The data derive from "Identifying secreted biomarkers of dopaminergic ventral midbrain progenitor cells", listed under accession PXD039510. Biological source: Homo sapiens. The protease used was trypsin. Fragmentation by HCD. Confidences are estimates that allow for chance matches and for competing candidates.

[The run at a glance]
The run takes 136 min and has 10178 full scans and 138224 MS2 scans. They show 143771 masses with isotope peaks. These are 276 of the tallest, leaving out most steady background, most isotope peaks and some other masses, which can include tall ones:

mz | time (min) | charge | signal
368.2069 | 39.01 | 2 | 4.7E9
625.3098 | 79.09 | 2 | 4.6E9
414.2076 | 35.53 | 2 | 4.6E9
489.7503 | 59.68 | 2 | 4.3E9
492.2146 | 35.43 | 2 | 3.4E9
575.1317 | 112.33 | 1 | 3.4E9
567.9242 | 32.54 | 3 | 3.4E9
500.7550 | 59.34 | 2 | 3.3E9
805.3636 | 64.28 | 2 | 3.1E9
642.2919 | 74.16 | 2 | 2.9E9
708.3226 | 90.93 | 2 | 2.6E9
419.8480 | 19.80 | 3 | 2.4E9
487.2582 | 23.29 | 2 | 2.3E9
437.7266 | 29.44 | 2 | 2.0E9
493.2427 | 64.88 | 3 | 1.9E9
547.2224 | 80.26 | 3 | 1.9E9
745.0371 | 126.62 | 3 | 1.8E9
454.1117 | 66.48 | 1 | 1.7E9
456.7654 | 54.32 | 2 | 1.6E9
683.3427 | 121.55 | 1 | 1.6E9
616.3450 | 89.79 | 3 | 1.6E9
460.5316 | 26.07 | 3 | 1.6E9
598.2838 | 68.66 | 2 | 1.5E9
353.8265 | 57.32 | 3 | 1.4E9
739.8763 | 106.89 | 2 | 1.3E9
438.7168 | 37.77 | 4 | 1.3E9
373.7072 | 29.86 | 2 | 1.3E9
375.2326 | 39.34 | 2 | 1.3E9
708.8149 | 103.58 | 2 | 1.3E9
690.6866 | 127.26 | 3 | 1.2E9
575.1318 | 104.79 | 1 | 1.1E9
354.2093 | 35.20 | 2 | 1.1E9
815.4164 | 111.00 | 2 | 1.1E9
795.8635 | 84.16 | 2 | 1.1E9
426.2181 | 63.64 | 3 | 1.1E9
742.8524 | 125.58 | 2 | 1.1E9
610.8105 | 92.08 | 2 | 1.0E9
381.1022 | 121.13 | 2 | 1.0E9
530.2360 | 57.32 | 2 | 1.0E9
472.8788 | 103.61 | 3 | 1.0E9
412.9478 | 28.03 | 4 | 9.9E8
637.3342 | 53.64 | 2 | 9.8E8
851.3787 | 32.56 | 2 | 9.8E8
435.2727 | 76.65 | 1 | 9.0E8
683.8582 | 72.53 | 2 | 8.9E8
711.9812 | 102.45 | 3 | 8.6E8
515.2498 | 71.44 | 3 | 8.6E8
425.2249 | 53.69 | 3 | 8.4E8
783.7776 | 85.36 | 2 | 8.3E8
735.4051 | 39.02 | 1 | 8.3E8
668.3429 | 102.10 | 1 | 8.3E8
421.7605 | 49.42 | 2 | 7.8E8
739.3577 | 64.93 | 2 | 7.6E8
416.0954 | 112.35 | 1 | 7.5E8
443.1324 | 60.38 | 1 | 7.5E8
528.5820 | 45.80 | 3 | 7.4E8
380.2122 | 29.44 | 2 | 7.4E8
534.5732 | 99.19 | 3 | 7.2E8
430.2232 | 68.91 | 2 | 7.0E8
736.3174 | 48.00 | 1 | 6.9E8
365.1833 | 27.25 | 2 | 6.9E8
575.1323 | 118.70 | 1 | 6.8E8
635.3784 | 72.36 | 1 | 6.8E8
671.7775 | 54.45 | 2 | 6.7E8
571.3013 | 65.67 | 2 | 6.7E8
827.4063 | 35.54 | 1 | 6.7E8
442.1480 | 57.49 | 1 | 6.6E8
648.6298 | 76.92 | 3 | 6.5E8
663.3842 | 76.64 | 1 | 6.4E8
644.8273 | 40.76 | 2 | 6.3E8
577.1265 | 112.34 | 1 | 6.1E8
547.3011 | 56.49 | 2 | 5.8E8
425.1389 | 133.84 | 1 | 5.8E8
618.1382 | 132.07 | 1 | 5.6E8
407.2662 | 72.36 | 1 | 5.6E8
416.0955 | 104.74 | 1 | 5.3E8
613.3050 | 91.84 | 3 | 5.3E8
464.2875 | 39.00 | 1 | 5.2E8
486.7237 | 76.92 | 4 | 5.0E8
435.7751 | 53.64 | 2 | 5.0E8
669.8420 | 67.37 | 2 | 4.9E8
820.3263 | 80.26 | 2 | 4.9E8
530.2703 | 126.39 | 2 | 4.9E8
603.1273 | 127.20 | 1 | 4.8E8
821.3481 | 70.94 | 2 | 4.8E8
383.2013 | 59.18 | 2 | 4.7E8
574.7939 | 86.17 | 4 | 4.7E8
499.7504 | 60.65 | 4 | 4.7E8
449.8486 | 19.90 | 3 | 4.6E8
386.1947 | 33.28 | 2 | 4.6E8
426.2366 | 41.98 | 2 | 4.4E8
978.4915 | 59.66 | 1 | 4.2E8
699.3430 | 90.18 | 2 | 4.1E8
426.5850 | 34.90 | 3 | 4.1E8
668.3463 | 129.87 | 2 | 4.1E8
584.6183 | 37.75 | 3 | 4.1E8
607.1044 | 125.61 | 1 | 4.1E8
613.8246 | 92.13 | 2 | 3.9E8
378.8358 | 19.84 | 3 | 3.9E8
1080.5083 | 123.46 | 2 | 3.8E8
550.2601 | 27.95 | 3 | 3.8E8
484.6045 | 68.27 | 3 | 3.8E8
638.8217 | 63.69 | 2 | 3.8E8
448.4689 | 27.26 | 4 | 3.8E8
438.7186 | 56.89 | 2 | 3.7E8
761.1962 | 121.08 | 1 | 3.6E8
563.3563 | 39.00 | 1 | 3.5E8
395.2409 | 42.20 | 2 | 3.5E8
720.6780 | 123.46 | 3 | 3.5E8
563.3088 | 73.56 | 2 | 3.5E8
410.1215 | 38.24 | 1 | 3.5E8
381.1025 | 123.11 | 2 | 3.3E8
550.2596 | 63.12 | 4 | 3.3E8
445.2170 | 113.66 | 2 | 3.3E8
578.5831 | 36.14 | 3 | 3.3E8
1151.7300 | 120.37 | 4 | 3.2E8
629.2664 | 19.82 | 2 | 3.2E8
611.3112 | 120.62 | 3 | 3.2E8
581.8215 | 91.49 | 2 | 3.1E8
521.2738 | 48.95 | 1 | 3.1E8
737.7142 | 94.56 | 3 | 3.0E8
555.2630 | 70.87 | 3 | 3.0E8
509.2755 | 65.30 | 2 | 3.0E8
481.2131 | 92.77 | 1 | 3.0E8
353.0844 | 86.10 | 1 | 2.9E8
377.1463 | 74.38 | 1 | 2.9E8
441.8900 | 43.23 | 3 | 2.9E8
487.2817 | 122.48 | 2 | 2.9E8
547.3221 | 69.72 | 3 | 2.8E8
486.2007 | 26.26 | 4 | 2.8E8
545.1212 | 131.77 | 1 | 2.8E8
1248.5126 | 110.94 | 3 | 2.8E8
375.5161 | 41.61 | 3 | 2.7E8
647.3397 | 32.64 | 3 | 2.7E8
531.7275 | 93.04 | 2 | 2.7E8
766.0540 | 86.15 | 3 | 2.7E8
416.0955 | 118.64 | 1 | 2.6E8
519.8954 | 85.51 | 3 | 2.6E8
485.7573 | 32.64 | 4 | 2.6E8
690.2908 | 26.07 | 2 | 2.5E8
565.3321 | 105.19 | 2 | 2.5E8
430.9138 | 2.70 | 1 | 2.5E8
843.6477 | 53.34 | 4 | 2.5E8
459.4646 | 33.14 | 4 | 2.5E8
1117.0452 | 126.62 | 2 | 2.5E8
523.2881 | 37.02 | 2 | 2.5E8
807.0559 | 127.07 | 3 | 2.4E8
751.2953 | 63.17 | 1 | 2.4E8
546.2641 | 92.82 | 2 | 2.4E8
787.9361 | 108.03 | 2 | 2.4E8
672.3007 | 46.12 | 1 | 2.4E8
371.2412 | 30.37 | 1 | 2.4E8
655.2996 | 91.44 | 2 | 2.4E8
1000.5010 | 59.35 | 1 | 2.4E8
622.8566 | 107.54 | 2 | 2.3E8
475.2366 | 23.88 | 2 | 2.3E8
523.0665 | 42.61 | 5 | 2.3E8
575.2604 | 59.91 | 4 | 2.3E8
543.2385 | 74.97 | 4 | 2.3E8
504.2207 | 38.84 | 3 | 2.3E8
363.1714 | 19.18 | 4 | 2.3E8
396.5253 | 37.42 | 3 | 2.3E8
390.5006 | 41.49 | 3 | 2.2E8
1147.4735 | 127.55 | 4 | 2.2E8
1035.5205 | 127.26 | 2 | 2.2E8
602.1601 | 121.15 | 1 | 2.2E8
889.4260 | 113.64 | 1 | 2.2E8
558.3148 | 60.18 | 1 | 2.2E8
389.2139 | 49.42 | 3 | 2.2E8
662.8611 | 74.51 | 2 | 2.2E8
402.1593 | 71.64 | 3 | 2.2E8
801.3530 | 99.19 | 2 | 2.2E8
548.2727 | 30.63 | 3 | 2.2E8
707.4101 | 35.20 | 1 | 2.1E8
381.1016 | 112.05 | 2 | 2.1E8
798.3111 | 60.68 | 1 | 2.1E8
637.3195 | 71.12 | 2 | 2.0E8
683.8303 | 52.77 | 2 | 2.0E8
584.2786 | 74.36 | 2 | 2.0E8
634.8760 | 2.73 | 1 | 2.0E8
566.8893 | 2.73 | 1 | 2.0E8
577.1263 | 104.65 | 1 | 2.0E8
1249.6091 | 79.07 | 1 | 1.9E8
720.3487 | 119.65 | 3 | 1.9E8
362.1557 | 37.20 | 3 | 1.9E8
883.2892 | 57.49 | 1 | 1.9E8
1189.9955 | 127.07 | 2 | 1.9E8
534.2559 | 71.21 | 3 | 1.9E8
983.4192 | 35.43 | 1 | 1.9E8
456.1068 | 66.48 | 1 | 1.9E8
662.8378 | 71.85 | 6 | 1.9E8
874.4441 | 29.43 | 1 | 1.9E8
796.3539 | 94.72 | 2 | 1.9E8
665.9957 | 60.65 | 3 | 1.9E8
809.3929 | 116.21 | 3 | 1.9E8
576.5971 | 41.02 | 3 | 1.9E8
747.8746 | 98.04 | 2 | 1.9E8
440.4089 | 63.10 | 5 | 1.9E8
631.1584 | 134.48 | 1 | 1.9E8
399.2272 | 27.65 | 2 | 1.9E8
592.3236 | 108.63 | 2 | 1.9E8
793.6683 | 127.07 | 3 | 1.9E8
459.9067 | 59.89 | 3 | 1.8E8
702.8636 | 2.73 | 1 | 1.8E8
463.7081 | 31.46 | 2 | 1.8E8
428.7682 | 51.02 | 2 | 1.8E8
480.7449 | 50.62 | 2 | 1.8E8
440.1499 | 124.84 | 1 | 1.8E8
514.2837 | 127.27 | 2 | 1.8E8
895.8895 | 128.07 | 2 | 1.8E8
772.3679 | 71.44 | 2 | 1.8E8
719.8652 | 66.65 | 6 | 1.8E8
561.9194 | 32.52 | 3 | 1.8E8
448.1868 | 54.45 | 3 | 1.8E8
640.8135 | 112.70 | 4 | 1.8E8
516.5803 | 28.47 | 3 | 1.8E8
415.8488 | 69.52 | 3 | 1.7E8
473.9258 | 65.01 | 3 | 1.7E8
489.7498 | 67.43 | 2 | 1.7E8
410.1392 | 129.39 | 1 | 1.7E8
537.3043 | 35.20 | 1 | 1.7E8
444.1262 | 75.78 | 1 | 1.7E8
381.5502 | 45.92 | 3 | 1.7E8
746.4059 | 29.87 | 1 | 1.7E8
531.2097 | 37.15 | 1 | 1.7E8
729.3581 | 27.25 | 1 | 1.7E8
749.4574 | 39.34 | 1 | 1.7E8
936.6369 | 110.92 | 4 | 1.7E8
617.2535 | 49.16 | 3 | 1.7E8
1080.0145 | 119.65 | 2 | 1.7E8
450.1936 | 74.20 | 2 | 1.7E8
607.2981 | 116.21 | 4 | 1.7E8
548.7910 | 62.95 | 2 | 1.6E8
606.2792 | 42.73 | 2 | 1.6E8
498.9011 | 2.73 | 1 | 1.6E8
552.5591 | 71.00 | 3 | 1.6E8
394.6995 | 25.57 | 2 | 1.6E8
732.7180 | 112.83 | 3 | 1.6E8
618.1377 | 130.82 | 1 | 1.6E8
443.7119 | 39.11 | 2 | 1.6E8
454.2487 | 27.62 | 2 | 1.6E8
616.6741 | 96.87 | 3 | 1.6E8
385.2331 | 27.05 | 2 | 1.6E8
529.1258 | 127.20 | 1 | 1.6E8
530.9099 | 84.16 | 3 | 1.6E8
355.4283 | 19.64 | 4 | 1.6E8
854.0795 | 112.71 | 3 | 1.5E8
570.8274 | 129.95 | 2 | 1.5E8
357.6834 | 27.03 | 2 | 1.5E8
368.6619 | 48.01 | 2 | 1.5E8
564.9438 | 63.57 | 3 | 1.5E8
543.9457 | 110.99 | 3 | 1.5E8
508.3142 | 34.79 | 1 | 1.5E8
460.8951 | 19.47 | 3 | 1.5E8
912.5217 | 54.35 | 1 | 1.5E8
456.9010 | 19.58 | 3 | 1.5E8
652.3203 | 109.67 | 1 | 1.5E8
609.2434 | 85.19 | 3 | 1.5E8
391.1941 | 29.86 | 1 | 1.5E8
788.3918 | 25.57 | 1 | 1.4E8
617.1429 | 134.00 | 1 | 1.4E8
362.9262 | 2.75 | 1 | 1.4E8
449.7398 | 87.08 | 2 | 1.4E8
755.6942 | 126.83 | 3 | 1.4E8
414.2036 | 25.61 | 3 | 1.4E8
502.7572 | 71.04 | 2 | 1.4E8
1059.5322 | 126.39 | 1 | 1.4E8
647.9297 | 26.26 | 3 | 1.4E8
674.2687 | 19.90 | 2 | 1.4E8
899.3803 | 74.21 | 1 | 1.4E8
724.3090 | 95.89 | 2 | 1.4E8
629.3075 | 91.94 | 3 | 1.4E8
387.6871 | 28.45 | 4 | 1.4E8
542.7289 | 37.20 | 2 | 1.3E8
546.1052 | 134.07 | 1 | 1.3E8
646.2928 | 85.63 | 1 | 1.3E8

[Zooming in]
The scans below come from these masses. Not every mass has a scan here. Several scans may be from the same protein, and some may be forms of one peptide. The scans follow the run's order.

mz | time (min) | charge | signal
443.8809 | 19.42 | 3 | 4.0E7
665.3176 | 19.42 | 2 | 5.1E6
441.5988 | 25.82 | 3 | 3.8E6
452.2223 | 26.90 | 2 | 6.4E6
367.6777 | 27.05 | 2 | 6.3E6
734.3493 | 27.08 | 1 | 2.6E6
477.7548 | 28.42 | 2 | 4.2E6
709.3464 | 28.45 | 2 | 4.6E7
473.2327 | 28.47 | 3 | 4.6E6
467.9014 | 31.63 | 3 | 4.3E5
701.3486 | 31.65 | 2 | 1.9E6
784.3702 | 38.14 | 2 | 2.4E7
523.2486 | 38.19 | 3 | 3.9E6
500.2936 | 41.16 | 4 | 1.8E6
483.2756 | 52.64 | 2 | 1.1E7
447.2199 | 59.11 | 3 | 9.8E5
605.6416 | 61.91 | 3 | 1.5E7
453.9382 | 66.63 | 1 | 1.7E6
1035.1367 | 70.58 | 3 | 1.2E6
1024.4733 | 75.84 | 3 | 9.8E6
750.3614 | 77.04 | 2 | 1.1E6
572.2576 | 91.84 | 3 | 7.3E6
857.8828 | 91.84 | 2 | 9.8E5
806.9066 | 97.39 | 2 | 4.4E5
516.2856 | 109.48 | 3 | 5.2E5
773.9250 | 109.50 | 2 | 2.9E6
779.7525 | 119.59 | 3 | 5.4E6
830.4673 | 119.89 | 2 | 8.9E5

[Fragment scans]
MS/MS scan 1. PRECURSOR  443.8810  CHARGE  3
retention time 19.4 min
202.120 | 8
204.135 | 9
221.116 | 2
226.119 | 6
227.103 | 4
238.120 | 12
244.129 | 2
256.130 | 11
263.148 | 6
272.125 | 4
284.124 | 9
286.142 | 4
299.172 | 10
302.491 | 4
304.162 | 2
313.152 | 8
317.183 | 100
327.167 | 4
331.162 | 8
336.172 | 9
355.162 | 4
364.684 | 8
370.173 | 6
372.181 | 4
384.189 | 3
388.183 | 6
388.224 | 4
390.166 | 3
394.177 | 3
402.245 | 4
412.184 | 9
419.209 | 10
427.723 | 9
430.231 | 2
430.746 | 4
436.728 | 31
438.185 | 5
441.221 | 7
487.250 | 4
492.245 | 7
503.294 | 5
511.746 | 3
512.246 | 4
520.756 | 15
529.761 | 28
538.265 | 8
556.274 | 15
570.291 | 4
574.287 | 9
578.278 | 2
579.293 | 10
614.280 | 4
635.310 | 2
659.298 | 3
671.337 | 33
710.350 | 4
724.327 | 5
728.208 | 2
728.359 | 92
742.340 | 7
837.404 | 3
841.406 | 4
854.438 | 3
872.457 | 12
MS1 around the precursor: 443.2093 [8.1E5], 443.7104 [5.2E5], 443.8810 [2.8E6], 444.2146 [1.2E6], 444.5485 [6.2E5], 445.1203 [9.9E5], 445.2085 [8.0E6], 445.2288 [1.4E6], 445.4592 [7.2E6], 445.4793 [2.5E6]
Peaks accounted for: -
Suggested sequence: unassigned

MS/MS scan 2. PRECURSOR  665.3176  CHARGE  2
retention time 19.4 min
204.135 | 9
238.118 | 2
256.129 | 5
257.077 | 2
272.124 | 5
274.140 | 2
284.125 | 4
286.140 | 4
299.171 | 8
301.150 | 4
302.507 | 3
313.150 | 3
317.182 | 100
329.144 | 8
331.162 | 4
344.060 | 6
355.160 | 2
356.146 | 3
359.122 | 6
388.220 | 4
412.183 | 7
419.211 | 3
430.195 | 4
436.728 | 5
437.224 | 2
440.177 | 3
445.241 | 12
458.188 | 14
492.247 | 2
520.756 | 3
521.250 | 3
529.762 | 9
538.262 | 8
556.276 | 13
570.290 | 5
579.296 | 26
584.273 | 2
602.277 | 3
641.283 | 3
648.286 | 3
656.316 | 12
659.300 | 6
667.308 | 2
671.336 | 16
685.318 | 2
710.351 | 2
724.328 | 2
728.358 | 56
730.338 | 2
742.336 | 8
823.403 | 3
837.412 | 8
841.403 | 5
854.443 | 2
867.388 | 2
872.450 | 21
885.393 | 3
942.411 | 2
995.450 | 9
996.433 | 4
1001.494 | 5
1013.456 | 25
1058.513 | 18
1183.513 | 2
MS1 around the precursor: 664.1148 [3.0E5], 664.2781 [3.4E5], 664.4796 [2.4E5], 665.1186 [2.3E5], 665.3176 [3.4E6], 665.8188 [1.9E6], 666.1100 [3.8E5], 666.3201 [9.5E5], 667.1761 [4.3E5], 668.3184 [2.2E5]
Peaks accounted for: -
Suggested sequence: none found

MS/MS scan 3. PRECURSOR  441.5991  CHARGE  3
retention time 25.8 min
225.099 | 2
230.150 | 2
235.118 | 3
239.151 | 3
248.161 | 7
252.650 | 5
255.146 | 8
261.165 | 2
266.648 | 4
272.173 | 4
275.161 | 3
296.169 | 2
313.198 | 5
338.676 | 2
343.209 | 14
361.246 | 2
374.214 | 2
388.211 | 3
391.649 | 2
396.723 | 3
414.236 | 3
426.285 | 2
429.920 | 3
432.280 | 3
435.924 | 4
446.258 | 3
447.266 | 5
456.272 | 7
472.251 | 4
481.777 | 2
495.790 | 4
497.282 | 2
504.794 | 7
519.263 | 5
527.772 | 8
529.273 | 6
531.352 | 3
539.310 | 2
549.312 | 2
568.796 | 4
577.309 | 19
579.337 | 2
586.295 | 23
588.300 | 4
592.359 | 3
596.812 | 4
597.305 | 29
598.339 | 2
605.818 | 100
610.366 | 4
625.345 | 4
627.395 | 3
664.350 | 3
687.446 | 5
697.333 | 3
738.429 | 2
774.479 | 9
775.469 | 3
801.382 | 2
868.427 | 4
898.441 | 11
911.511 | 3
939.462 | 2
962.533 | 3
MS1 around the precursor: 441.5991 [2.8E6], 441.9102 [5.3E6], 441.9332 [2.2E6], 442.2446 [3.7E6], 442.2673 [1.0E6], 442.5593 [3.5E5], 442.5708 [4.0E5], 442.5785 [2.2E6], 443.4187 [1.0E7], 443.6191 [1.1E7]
Peaks accounted for:
* 248.161 = y2
* 361.246 = y3
* 432.280 = y4
* 531.352 = y5
* 687.446 = y7
* 774.479 = y8
* 456.272 = y9²⁺
* 504.794 = y10²⁺
* 549.312 = b5
* 275.161 = b5²⁺
* 396.723 = b8²⁺
* 446.258 = b9²⁺
* 962.533 = b10
* 481.777 = b10²⁺
* 230.150 = y2-H2O
* 447.266 = y9-H2O²⁺
* 495.790 = y10-H2O²⁺
* 539.310 = y11-H2O²⁺
* 266.648 = b5-NH3²⁺
* 338.676 = b7-NH3²⁺
* 388.211 = b8-NH3²⁺
* 435.924 = p-NH3³⁺
* 577.309 = PHSGVV internal
Suggested sequence: KVSPHSGVVALTK
How sure: 99%
Protein: Isoform C of Fibulin-1 (FBLN1, P23142-4)

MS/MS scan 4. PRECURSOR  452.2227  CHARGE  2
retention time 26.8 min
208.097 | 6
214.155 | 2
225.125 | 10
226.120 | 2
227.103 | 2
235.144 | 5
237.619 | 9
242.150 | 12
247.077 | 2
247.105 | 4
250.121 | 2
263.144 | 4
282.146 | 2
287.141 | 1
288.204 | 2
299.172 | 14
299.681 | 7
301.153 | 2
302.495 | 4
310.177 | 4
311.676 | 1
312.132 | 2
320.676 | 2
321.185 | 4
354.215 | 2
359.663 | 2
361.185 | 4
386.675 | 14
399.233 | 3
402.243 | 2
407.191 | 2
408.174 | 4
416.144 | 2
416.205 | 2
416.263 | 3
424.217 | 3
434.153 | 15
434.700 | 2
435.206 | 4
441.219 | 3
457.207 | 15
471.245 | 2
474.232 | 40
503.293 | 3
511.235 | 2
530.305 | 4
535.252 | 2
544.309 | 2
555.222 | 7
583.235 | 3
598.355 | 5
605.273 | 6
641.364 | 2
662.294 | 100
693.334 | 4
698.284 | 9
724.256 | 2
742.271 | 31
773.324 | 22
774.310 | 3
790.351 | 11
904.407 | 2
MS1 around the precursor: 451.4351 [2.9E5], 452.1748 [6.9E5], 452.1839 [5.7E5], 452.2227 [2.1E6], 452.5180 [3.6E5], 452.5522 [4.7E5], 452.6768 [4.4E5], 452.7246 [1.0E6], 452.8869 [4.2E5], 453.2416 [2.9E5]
Peaks accounted for:
* 361.185 = y3
* 474.232 = y4
* 237.619 = y4²⁺
* 605.273 = y5
* 662.294 = y6
* 790.351 = y7
* 242.150 = b2
* 299.172 = b3
* 457.207 = y4-NH3
* 773.324 = y7-NH3
* 386.675 = y7-H2O²⁺
* 225.125 = b2-NH3
* 282.146 = b3-NH3
* 214.155 = a2
Suggested sequence: LQGMP[+15.9949]GER
How sure: 95%
Protein: Collagen alpha-1(II) chain (COL2A1, P02458) (or a close relative)

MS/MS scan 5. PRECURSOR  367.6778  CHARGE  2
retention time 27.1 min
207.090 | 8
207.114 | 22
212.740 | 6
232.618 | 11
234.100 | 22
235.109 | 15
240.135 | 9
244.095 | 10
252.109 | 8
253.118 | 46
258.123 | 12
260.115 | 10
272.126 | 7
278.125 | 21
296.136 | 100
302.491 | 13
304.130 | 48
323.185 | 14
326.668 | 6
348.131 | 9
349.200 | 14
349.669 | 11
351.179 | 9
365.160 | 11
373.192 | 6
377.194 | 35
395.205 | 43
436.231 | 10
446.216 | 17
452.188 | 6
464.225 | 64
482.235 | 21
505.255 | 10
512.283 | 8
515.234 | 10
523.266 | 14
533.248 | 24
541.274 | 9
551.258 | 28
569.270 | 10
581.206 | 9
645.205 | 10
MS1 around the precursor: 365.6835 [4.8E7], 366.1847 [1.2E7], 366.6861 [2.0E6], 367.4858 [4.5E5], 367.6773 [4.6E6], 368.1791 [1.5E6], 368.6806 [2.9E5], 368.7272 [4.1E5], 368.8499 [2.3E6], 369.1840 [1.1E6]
Peaks accounted for:
* 253.118 = y2
* 296.136 = b3
* 395.205 = b4
* 482.235 = b5
* 569.270 = b6
* 235.109 = y2-H2O
* 278.125 = b3-H2O
* 377.194 = b4-H2O
* 464.225 = b5-H2O
* 232.618 = b5-H2O²⁺
* 551.258 = b6-H2O
* 541.274 = a6
Suggested sequence: HGTVSSF
How sure: 95%
Protein: Isoform C of Fibulin-1 (FBLN1, P23142-4)

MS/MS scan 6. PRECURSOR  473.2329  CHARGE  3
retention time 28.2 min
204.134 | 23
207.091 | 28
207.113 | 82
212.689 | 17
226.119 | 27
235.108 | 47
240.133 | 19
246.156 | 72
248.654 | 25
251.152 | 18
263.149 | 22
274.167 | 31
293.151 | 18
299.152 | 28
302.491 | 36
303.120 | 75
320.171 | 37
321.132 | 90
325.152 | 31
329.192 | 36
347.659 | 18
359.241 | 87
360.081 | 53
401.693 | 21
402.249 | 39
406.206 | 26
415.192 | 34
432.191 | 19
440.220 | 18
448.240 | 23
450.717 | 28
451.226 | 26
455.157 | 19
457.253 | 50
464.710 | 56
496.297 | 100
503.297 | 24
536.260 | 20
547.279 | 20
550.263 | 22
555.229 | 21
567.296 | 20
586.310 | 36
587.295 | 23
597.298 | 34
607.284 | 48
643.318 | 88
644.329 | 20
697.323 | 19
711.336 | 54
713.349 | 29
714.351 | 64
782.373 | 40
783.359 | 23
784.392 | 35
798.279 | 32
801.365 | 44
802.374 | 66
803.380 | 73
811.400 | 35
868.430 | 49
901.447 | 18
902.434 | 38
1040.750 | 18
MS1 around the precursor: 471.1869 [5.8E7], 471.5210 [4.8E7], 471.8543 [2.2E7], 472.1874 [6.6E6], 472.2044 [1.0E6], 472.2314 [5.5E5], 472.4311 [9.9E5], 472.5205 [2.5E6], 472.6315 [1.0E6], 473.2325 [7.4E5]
Peaks accounted for:
* 329.192 = y3
* 457.253 = y4
* 643.318 = y6
* 714.351 = y7
* 811.400 = y8
* 406.206 = y8²⁺
* 868.430 = y9
* 547.279 = y11²⁺
* 325.152 = b4
* 550.263 = b6
* 607.284 = b7
* 440.220 = y4-NH3
* 697.323 = y7-NH3
* 240.133 = a3
* 226.119 = GPA internal
Suggested sequence: GPP[+15.9949]GPQGPAGEQGPR
How sure: 70%
Other contenders: something else (30%)
Protein: Collagen alpha-1(II) chain (COL2A1, P02458), if the peptide is right

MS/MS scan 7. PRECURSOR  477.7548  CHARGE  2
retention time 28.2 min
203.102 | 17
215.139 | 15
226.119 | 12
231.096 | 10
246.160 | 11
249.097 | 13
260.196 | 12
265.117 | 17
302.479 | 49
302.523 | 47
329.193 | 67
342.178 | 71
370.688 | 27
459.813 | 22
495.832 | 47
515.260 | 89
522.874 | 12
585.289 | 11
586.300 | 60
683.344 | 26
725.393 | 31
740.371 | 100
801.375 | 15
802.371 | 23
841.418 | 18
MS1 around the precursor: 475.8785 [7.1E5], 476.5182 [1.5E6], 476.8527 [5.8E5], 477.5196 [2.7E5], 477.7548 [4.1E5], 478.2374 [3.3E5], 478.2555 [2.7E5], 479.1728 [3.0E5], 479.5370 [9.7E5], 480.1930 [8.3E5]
Peaks accounted for:
* 329.193 = y3
* 515.260 = y5
* 586.300 = y6
* 683.344 = y7
* 342.178 = y7²⁺
* 740.371 = y8
* 370.688 = y8²⁺
* 841.418 = y9
* 215.139 = b2
* 226.119 = GPA internal
Suggested sequence: LTGPAGEPGR
How sure: 99%
Protein: Collagen alpha-1(II) chain (COL2A1, P02458)

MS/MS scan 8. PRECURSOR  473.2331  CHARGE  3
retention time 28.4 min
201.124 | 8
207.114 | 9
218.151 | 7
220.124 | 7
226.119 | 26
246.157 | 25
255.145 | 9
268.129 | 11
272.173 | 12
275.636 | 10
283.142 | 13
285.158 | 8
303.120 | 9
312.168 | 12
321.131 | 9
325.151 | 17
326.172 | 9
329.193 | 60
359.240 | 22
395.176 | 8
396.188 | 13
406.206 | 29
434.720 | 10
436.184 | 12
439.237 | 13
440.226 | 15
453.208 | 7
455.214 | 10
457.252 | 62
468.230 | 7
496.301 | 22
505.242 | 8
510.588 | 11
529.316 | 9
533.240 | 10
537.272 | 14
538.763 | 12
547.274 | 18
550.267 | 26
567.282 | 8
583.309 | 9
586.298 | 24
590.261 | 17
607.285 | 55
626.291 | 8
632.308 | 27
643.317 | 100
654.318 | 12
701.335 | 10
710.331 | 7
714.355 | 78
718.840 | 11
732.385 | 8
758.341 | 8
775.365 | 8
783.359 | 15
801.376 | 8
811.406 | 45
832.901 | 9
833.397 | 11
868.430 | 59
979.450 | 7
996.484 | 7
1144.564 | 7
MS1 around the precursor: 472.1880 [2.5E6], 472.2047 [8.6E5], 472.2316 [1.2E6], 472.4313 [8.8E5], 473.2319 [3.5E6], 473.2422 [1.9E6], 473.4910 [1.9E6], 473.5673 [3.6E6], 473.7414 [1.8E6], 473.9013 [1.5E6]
Peaks accounted for:
* 272.173 = y2
* 329.193 = y3
* 457.252 = y4
* 586.298 = y5
* 643.317 = y6
* 714.355 = y7
* 811.406 = y8
* 406.206 = y8²⁺
* 868.430 = y9
* 434.720 = y9²⁺
* 996.484 = y10
* 547.274 = y11²⁺
* 632.308 = y13²⁺
* 268.129 = b3
* 325.151 = b4
* 550.267 = b6
* 607.285 = b7
* 255.145 = y2-NH3
* 312.168 = y3-NH3
* 440.226 = y4-NH3
* 626.291 = y6-NH3
* 538.763 = y11-NH3²⁺
* 533.240 = b6-NH3
* 590.261 = b7-NH3
* 758.341 = b9-NH3
* 226.119 = PQ internal
* 283.142 = GPQ internal
* 396.188 = P[+15.9949]GPQ internal
* 453.208 = P[+15.9949]GPQG internal
Suggested sequence: GPP[+15.9949]GPQGPAGEQGPR
How sure: 90%
Protein: Collagen alpha-1(II) chain (COL2A1, P02458)

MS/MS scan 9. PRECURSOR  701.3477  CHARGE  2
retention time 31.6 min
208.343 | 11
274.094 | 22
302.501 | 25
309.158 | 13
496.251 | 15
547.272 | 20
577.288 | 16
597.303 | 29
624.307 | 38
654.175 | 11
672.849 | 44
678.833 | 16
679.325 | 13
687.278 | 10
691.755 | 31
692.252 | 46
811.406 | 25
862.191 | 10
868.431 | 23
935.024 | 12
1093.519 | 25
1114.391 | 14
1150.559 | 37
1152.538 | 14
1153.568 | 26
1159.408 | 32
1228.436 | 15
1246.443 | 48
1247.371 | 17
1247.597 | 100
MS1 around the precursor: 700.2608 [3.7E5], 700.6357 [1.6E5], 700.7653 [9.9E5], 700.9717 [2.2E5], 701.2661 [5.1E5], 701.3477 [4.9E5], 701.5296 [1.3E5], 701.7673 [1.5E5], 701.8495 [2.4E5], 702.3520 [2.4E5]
Against scan 8, this peptide measures about 16.00 Da lighter. Shared peaks include scan 8's y8, y9 and y11²⁺. Shifted by that mass, divided by the ion's charge: scan 8's b4 to 309.158, y13²⁺ to 624.307.
Peaks accounted for:
* 811.406 = y8
* 868.431 = y9
* 1093.519 = y11
* 547.272 = y11²⁺
* 1150.559 = y12
* 1247.597 = y13
* 624.307 = y13²⁺
* 672.849 = y14²⁺
* 309.158 = b4
Suggested sequence: GPPGPQGPAGEQGPR
How sure: 90%
Protein: Collagen alpha-1(II) chain (COL2A1, P02458)

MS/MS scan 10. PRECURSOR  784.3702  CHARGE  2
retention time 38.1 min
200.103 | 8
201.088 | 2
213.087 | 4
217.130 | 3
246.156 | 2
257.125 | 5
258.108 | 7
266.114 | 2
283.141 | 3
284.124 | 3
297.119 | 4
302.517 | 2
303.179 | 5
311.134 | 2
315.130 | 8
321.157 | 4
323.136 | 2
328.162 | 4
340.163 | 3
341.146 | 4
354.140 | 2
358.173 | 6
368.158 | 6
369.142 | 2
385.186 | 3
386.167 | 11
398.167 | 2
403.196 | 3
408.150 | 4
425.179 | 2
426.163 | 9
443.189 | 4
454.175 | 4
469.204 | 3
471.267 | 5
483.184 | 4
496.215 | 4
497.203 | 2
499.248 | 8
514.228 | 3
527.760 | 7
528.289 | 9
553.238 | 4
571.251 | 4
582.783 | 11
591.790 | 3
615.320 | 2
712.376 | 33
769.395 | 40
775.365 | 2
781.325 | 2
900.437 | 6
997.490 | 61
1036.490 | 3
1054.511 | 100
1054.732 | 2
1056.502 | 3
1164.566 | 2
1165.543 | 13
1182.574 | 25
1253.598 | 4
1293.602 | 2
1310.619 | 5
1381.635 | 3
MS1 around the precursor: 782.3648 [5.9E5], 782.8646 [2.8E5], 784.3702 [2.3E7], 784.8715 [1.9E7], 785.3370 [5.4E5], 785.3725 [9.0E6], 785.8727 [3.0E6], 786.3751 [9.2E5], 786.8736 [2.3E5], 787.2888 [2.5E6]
Peaks accounted for:
* 246.156 = y2
* 303.179 = y3
* 471.267 = y5
* 528.289 = y6
* 615.320 = y7
* 712.376 = y8
* 769.395 = y9
* 900.437 = y10
* 997.490 = y11
* 499.248 = y11²⁺
* 1054.511 = y12
* 527.760 = y12²⁺
* 1182.574 = y13
* 591.790 = y13²⁺
* 1253.598 = y14
* 1310.619 = y15
* 258.108 = b3
* 315.130 = b4
* 386.167 = b5
* 514.228 = b6
* 571.251 = b7
* 1036.490 = y12-H2O
* 1164.566 = y13-H2O
* 1165.543 = y13-NH3
* 582.783 = y13-H2O²⁺
* 1293.602 = y15-NH3
* 297.119 = b4-H2O
* 368.158 = b5-H2O
* 496.215 = b6-H2O
* 497.203 = b6-NH3
* 553.238 = b7-H2O
* 781.325 = b9-H2O
* 358.173 = a5
* 775.365 = p-H2O²⁺
* 200.103 = AQ internal
* 201.088 = EA internal
* 257.125 = GAQ internal
* 283.141 = QGP internal
* 328.162 = AGAQ internal
Suggested sequence: GEAGAQGPMGPSGPAGAR
How sure: 99%
Protein: Collagen alpha-1(II) chain (COL2A1, P02458)

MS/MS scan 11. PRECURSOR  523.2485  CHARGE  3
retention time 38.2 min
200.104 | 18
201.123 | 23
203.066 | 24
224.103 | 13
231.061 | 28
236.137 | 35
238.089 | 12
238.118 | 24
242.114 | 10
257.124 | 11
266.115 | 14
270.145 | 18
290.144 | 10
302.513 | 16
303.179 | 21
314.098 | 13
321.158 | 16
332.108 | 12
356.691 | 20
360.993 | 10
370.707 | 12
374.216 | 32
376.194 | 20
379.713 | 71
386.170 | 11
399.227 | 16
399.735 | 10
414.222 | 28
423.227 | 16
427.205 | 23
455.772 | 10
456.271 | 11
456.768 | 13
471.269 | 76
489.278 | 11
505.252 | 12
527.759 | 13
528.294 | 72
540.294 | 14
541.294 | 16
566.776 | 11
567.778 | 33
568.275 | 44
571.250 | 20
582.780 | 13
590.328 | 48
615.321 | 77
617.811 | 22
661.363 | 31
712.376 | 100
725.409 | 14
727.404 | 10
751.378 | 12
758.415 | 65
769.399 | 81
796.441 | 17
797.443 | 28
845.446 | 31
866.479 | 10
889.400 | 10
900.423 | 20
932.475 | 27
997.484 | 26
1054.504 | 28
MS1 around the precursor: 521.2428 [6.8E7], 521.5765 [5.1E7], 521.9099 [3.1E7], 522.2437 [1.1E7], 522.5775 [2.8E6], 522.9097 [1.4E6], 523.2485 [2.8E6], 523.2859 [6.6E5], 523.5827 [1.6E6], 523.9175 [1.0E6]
The same neutral mass as scan 10, at another charge and at about the same time. Shared peaks include that scan's y6, y7, y8, y9, y10, y11, y12 and y12²⁺.
Peaks accounted for:
* 303.179 = y3
* 374.216 = y4
* 471.269 = y5
* 236.137 = y5²⁺
* 528.294 = y6
* 615.321 = y7
* 712.376 = y8
* 356.691 = y8²⁺
* 769.399 = y9
* 900.423 = y10
* 997.484 = y11
* 1054.504 = y12
* 527.759 = y12²⁺
* 386.170 = b5
* 571.250 = b7
* 751.378 = y9-H2O
* 376.194 = y9-H2O²⁺
* 582.780 = y13-H2O²⁺
* 200.104 = AQ internal
* 224.103 = GPS-H2O internal
* 242.114 = GPS internal
* 257.124 = GAQ internal
Suggested sequence: GEAGAQGPMGPSGPAGAR
How sure: 99%
Protein: Collagen alpha-1(II) chain (COL2A1, P02458)
Likely co-fragmented peptide: LSSPATLNSR [z=2] - b2 201.123, y4 489.278, y5 590.328, y6 661.363, y7 758.415, y8 845.446

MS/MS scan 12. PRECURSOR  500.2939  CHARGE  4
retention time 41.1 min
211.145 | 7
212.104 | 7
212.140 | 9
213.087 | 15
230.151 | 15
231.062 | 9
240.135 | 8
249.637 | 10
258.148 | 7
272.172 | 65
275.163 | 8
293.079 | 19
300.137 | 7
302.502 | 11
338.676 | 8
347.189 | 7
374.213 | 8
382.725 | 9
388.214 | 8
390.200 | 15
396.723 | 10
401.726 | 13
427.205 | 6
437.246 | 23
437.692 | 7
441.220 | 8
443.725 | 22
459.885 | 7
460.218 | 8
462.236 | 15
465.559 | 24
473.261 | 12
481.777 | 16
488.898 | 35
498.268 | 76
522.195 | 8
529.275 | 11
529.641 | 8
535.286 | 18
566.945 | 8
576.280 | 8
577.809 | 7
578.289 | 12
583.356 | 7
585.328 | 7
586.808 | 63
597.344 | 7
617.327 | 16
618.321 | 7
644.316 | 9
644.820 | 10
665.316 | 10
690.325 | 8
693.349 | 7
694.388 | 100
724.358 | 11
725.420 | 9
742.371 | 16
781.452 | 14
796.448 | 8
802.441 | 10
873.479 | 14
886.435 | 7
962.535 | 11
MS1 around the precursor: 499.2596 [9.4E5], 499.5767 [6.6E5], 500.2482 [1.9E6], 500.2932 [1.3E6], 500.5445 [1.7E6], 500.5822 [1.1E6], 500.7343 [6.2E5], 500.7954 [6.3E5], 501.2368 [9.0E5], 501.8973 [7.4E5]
Relative to scan 3, this peptide measures about 675.37 Da heavier. Recurring here: scan 3's b5²⁺, b8²⁺, b10 and b10²⁺.
Peaks accounted for:
* 272.172 = y2
* 498.268 = y4
* 249.637 = y4²⁺
* 597.344 = y5
* 694.388 = y6
* 725.420 = y14²⁺
* 529.641 = y15³⁺
* 275.163 = b5²⁺
* 347.189 = b7²⁺
* 396.723 = b8²⁺
* 962.535 = b10
* 481.777 = b10²⁺
* 211.145 = b2-NH3
* 338.676 = b7-NH3²⁺
* 388.214 = b8-NH3²⁺
* 873.479 = b9-H2O
* 437.246 = b9-H2O²⁺
* 473.261 = b10-NH3²⁺
* 212.140 = TK-H2O internal
* 230.151 = TK internal
Suggested sequence: KVSPHSGVVALTKPVPEPR
How sure: 99%
Protein: Isoform C of Fibulin-1 (FBLN1, P23142-4)

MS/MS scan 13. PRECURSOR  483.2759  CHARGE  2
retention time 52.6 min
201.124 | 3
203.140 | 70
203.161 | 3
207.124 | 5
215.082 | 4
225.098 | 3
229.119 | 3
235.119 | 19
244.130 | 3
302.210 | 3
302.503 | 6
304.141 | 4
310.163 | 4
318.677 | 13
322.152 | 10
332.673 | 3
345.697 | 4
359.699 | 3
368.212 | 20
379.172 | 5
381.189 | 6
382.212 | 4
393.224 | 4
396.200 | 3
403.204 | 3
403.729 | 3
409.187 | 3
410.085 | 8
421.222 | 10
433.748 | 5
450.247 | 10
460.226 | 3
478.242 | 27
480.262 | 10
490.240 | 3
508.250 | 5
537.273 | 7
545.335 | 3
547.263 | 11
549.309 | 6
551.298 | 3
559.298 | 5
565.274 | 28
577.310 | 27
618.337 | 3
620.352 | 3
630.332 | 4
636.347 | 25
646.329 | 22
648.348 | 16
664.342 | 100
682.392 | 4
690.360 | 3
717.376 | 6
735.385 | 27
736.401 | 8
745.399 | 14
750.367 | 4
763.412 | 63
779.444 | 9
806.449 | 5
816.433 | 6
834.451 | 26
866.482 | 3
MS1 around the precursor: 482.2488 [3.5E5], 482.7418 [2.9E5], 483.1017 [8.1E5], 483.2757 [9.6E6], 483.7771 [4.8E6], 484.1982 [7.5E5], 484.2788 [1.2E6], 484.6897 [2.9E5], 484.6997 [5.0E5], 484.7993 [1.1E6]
Peaks accounted for:
* 203.140 = y2
* 302.210 = y3
* 545.335 = y6
* 682.392 = y7
* 779.444 = y8
* 866.482 = y9
* 433.748 = y9²⁺
* 421.222 = b4
* 508.250 = b5
* 565.274 = b6
* 664.342 = b7
* 332.673 = b7²⁺
* 763.412 = b8
* 382.212 = b8²⁺
* 834.451 = b9
* 403.204 = b4-H2O
* 490.240 = b5-H2O
* 547.263 = b6-H2O
* 646.329 = b7-H2O
* 745.399 = b8-H2O
* 816.433 = b9-H2O
* 393.224 = a4
* 480.262 = a5
* 636.347 = a7
* 207.124 = PH-CO internal
* 225.098 = HS internal
* 235.119 = PH internal
* 244.130 = SGV internal
* 304.141 = SPH-H2O internal
* 322.152 = SPH internal
* 379.172 = PHSG internal
* 381.189 = HSGV internal
* 409.187 = SPHS internal
* 478.242 = PHSGV internal
* 577.310 = PHSGVV internal
Suggested sequence: VSPHSGVVAL
How sure: 99%
Protein: Isoform C of Fibulin-1 (FBLN1, P23142-4)

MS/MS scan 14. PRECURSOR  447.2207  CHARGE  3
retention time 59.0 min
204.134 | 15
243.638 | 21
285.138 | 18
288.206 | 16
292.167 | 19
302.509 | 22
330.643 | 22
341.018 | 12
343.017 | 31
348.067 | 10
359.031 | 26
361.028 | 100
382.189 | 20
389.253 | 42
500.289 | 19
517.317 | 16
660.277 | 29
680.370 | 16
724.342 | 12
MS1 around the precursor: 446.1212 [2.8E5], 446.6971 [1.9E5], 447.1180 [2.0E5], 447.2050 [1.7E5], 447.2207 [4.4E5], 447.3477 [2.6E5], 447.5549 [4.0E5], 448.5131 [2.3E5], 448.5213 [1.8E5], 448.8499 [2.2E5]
Peaks accounted for:
* 288.206 = y2
* 389.253 = y3
* 517.317 = y4
* 680.370 = y5
* 382.189 = b3
* 660.277 = b5
* 330.643 = b5²⁺
* 500.289 = y4-NH3
Suggested sequence: PFHYDYQTLR
How sure: 99%
Protein: FXYD domain-containing ion transport regulator 6 (FXYD6, Q9H0Q3)

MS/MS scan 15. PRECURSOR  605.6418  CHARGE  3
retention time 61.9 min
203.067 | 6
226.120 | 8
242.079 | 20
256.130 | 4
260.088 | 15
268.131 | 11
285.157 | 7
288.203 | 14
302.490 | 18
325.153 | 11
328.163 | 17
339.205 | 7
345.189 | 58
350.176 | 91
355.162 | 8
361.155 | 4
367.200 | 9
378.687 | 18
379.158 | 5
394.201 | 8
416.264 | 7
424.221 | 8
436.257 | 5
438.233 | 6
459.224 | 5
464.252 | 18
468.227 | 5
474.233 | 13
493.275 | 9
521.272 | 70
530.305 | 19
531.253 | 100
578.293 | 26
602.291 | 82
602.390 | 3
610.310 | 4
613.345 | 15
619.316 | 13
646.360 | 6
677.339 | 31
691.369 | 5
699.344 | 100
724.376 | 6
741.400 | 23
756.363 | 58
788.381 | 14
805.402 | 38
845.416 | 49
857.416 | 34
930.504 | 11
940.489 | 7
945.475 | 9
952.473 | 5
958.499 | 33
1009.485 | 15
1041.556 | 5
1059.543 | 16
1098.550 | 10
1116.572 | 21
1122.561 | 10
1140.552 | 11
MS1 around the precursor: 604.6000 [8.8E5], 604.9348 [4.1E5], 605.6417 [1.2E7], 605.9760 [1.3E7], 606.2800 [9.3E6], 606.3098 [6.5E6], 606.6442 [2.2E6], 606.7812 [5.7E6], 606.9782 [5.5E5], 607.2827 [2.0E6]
Peaks accounted for:
* 345.189 = y3
* 474.233 = y4
* 531.253 = y5
* 602.291 = y6
* 699.344 = y7
* 350.176 = y7²⁺
* 756.363 = y8
* 378.687 = y8²⁺
* 857.416 = y9
* 1140.552 = y12
* 619.316 = y13²⁺
* 268.131 = b3
* 325.153 = b4
* 521.272 = b6
* 578.293 = b7
* 845.416 = b10
* 958.499 = b11
* 1059.543 = b12
* 1116.572 = b13
* 328.163 = y3-NH3
* 952.473 = y10-H2O
* 1122.561 = y12-H2O
* 610.310 = y13-H2O²⁺
* 940.489 = b11-H2O
* 1041.556 = b12-H2O
* 1098.550 = b13-H2O
* 493.275 = a6
* 930.504 = a11
* 226.120 = GPA internal
* 256.130 = TGP internal
* 355.162 = PAGE internal
* 367.200 = P[+15.9949]GPV internal
* 424.221 = P[+15.9949]GPVG internal
* 464.252 = PP[+15.9949]GPV internal
Suggested sequence: GPP[+15.9949]GPVGPP[+15.9949]GLTGPAGEP[+15.9949]GR
How sure: 70%
Other contenders: something else (30%)
Protein: Collagen alpha-1(II) chain (COL2A1, P02458), if the peptide is right

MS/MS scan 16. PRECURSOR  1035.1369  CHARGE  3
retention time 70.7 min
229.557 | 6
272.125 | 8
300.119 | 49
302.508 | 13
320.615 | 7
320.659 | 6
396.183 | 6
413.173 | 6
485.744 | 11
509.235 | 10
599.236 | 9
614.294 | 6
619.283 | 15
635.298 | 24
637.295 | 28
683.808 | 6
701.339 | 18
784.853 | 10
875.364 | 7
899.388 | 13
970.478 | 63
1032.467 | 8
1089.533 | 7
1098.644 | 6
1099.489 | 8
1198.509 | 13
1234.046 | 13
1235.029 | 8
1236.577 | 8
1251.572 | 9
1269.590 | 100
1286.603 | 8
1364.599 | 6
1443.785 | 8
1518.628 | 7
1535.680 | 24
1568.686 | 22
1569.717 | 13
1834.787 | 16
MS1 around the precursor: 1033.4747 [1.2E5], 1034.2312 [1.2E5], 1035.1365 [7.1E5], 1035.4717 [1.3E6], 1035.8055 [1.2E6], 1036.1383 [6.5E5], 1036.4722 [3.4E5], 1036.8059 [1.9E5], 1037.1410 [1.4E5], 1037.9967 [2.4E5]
Peaks accounted for:
* 701.339 = y7
* 970.478 = y10
* 485.744 = y10²⁺
* 1269.590 = y13
* 635.298 = y13²⁺
* 1568.686 = y16
* 784.853 = y16²⁺
* 1234.046 = y25²⁺
* 509.235 = b6
* 637.295 = b8
* 1032.467 = b12
* 1236.577 = b14
* 1535.680 = b17
* 1834.787 = b20
* 1251.572 = y13-H2O
* 619.283 = b8-H2O
* 300.119 = P[+15.9949]GE internal
Suggested sequence: GP[+15.9949]P[+15.9949]GPAGAP[+15.9949]GPQGFQGNP[+15.9949]GEP[+15.9949]GEP[+15.9949]GVSGPMGPR
How sure: 35%
Other contenders: something else (65%)
Protein: Collagen alpha-1(II) chain (COL2A1, P02458), if the peptide is right

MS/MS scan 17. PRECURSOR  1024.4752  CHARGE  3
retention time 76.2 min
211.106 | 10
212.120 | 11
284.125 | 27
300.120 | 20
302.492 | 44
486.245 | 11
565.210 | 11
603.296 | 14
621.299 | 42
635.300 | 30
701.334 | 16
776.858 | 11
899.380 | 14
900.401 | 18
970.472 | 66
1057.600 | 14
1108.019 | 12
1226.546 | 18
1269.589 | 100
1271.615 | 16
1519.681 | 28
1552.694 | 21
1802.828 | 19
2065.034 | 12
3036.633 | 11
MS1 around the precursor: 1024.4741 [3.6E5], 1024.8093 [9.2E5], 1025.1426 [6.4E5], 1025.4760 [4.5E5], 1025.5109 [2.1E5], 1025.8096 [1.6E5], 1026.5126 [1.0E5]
Peaks accounted for:
* 701.334 = y7
* 970.472 = y10
* 1269.589 = y13
* 635.300 = y13²⁺
* 1552.694 = y16
* 776.858 = y16²⁺
* 621.299 = b8
* 1519.681 = b17
* 1802.828 = b20
* 603.296 = b8-H2O
* 211.106 = PP[+15.9949] internal
* 284.125 = PGE internal
* 300.120 = GEP[+15.9949] internal
Suggested sequence: GPP[+15.9949]GPAGAP[+15.9949]GPQGFQGNPGEP[+15.9949]GEP[+15.9949]GVSGPMGPR
How sure: 30%
Other contenders: something else (70%)
Protein: Collagen alpha-1(II) chain (COL2A1, P02458), if the peptide is right

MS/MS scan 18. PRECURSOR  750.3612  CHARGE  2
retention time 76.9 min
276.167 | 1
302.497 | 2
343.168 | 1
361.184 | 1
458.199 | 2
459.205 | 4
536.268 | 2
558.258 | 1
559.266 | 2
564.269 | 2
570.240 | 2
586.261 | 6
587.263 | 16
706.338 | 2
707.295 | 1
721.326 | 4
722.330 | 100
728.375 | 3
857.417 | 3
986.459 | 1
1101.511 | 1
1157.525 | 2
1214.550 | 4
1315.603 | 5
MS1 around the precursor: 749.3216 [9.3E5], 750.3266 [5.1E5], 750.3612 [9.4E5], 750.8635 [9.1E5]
Peaks accounted for:
* 276.167 = y2
* 728.375 = y6
* 857.417 = y7
* 986.459 = y8
* 1157.525 = y10
* 1214.550 = y11
* 1315.603 = y12
Suggested sequence: AITGGNEEGFFTTR
How sure: 90%
Protein: Isoform C of Fibulin-1 (FBLN1, P23142-4)

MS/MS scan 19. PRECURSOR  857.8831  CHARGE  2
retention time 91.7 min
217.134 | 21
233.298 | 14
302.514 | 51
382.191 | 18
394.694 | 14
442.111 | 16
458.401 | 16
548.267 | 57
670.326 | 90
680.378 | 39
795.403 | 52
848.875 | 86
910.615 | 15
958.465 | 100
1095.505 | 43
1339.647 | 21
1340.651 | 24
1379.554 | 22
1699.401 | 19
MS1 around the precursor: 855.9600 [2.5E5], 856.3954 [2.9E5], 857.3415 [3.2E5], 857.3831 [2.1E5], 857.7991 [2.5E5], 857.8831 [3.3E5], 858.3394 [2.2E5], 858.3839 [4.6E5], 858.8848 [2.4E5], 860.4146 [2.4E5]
Peaks accounted for:
* 680.378 = y5
* 795.403 = y6
* 958.465 = y7
* 548.267 = y8²⁺
* 1339.647 = y10
* 670.326 = y10²⁺
* 848.875 = p-H2O²⁺
* 382.191 = PFH internal
* 1340.651 = y10 iso1
Suggested sequence: EMDPFHYDYQTLR
How sure: 90%
Protein: FXYD domain-containing ion transport regulator 6 (FXYD6, Q9H0Q3)

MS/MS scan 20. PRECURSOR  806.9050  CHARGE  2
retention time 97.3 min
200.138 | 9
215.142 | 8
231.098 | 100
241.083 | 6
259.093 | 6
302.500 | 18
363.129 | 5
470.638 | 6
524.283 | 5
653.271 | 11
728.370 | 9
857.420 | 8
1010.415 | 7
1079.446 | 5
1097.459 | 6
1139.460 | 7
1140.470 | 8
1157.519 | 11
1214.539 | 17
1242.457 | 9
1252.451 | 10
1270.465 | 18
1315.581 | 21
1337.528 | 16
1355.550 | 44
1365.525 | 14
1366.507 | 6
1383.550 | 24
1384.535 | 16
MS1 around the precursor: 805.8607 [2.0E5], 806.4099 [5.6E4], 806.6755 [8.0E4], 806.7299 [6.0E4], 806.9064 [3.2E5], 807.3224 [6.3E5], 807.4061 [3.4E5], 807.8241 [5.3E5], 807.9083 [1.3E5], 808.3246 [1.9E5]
Relative to scan 18, the neutral mass is about 113.09 Da heavier. The peaks in common include scan 18's y6, y7, y10, y11 and y12.
Peaks accounted for:
* 524.283 = y4
* 728.370 = y6
* 857.420 = y7
* 1157.519 = y10
* 1214.539 = y11
* 1315.581 = y12
Suggested sequence: LAITGGNEEGFFTTR
How sure: 90%
Protein: Isoform C of Fibulin-1 (FBLN1, P23142-4)

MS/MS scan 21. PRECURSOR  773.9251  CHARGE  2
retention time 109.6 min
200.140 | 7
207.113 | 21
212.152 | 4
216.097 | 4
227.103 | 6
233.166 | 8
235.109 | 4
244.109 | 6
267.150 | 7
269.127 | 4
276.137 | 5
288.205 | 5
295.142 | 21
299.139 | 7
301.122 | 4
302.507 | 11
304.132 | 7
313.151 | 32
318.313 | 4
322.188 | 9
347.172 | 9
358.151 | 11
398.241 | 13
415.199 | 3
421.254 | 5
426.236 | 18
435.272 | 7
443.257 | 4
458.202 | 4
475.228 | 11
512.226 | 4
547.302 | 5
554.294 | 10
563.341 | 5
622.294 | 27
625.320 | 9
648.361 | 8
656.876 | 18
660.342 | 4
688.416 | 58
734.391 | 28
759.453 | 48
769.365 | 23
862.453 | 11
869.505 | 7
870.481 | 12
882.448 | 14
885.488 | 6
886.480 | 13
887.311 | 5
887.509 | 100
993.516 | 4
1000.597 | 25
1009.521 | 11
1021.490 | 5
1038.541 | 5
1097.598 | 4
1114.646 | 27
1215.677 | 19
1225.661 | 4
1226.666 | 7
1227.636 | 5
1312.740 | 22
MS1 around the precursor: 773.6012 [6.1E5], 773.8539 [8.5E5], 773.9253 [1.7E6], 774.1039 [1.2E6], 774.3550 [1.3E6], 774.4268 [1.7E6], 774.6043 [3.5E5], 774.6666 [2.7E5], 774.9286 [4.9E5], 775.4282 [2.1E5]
Peaks accounted for:
* 322.188 = y2
* 421.254 = y3
* 688.416 = y6
* 759.453 = y7
* 887.509 = y8
* 1000.597 = y9
* 1114.646 = y10
* 1215.677 = y11
* 1312.740 = y12
* 656.876 = y12²⁺
* 235.109 = b2
* 660.342 = b6
* 1225.661 = b12
* 870.481 = y8-NH3
* 648.361 = y12-NH3²⁺
* 415.199 = b4-H2O
* 1009.521 = b10-H2O
* 207.113 = a2
* 216.097 = TN internal
* 295.142 = PTN-H2O internal
* 313.151 = PTN internal
* 426.236 = PTNI internal
* 554.294 = PTNIQ internal
Suggested sequence: SFPTNIQAPAVVFR
How sure: 99%
Protein: Isoform C of Fibulin-1 (FBLN1, P23142-4)

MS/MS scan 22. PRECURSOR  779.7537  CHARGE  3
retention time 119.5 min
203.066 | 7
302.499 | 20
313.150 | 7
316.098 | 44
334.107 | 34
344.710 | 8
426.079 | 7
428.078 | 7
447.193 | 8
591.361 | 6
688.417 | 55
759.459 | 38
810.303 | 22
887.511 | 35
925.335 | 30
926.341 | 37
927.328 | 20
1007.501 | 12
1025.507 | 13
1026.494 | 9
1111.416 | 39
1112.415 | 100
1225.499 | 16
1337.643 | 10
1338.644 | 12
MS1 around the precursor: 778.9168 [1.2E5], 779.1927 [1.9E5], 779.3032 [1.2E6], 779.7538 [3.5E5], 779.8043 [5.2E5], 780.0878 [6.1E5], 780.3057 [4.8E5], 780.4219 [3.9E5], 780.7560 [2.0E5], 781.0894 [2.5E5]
Compared with scan 21, the neutral mass is about 790.40 Da heavier. Recurring here: that scan's y6, y7 and y8. Moved by the same mass: scan 21's b2 to 1025.507 (b8 here).
Peaks accounted for:
* 591.361 = y5
* 688.417 = y6
* 344.710 = y6²⁺
* 759.459 = y7
* 887.511 = y8
* 1025.507 = b8
* 1337.643 = b11
* 1007.501 = b8-H2O
* 313.150 = PTN internal
* 1338.644 = b11 iso1
Suggested sequence: ITYYHLSFPTNIQAPAVVFR
How sure: 90%
Protein: Isoform C of Fibulin-1 (FBLN1, P23142-4)

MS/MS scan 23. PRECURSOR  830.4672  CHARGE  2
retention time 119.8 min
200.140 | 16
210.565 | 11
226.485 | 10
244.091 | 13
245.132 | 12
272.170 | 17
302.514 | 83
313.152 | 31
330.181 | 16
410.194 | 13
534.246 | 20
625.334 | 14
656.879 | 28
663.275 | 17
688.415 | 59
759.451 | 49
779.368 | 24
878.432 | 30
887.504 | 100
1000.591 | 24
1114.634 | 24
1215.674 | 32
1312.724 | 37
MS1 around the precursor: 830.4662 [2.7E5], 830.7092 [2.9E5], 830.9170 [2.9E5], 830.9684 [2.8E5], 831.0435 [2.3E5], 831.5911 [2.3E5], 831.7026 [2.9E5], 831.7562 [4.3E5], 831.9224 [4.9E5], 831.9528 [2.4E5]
Against scan 21, the neutral mass is about 113.08 Da heavier. Recurring here: that scan's y6, y7, y8, y9, y10, y11, y12 and y12²⁺.
Peaks accounted for:
* 688.415 = y6
* 759.451 = y7
* 887.504 = y8
* 1000.591 = y9
* 1114.634 = y10
* 1215.674 = y11
* 1312.724 = y12
* 656.879 = y12²⁺
* 330.181 = b3-H2O
* 313.152 = PTN internal
Suggested sequence: LSFPTNIQAPAVVFR
How sure: 99%
Protein: Isoform C of Fibulin-1 (FBLN1, P23142-4)

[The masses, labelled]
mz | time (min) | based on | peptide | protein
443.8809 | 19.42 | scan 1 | not assigned | -
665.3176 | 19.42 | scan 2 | not assigned | -
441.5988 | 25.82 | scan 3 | KVSPHSGVVALTK | FBLN1
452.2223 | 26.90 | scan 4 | LQGMP[+15.9949]GER | COL2A1 (or a close relative)
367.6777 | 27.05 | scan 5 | HGTVSSF | FBLN1
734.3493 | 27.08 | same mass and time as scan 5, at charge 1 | HGTVSSF | FBLN1
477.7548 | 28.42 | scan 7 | LTGPAGEPGR | COL2A1
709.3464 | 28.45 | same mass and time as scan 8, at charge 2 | GPP[+15.9949]GPQGPAGEQGPR | COL2A1
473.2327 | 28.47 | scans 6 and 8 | GPP[+15.9949]GPQGPAGEQGPR | COL2A1
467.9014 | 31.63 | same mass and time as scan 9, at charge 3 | GPPGPQGPAGEQGPR | COL2A1
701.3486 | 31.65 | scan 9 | GPPGPQGPAGEQGPR | COL2A1
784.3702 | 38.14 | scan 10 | GEAGAQGPMGPSGPAGAR | COL2A1
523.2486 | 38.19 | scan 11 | GEAGAQGPMGPSGPAGAR | COL2A1
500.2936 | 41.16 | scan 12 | KVSPHSGVVALTKPVPEPR | FBLN1
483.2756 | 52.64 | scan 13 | VSPHSGVVAL | FBLN1
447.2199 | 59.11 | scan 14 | PFHYDYQTLR | FXYD6
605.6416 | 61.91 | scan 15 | GPP[+15.9949]GPVGPP[+15.9949]GLTGPAGEP[+15.9949]GR (uncertain) | COL2A1, if the peptide is right
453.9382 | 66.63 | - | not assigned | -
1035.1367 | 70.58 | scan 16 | GP[+15.9949]P[+15.9949]GPAGAP[+15.9949]GPQGFQGNP[+15.9949]GEP[+15.9949]GEP[+15.9949]GVSGPMGPR (only a guess) | COL2A1, if the peptide is right
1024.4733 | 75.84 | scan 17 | GPP[+15.9949]GPAGAP[+15.9949]GPQGFQGNPGEP[+15.9949]GEP[+15.9949]GVSGPMGPR (only a guess) | COL2A1, if the peptide is right
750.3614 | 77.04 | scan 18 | AITGGNEEGFFTTR | FBLN1
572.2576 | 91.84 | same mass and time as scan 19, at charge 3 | EMDPFHYDYQTLR | FXYD6
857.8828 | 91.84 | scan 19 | EMDPFHYDYQTLR | FXYD6
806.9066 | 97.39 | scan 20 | LAITGGNEEGFFTTR | FBLN1
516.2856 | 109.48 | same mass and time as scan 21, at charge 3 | SFPTNIQAPAVVFR | FBLN1
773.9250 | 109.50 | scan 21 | SFPTNIQAPAVVFR | FBLN1
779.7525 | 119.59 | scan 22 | ITYYHLSFPTNIQAPAVVFR | FBLN1
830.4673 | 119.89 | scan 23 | LSFPTNIQAPAVVFR | FBLN1

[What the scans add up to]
- Scans 3, 5, 12, 13, 18, 20, 21, 22 and 23: 9 peptides of Isoform C of Fibulin-1 (FBLN1, P23142-4). These scans cover residues 586-605, 619-652 and 665-671 of its 683 residues.
- Scans 4, 7, 8, 9, 10 and 11: 4 peptides of Collagen alpha-1(II) chain (COL2A1, P02458). These scans cover residues 120-134, 748-755, 1027-1036 and 1089-1106 of its 1487 residues. 1 of the peptides could also come from a close relative. Scans 6, 15, 16 and 17 may belong here too.
- Scans 14 and 19: 2 peptides of FXYD domain-containing ion transport regulator 6 (FXYD6, Q9H0Q3). These scans cover residues 26-38 of its 95 residues.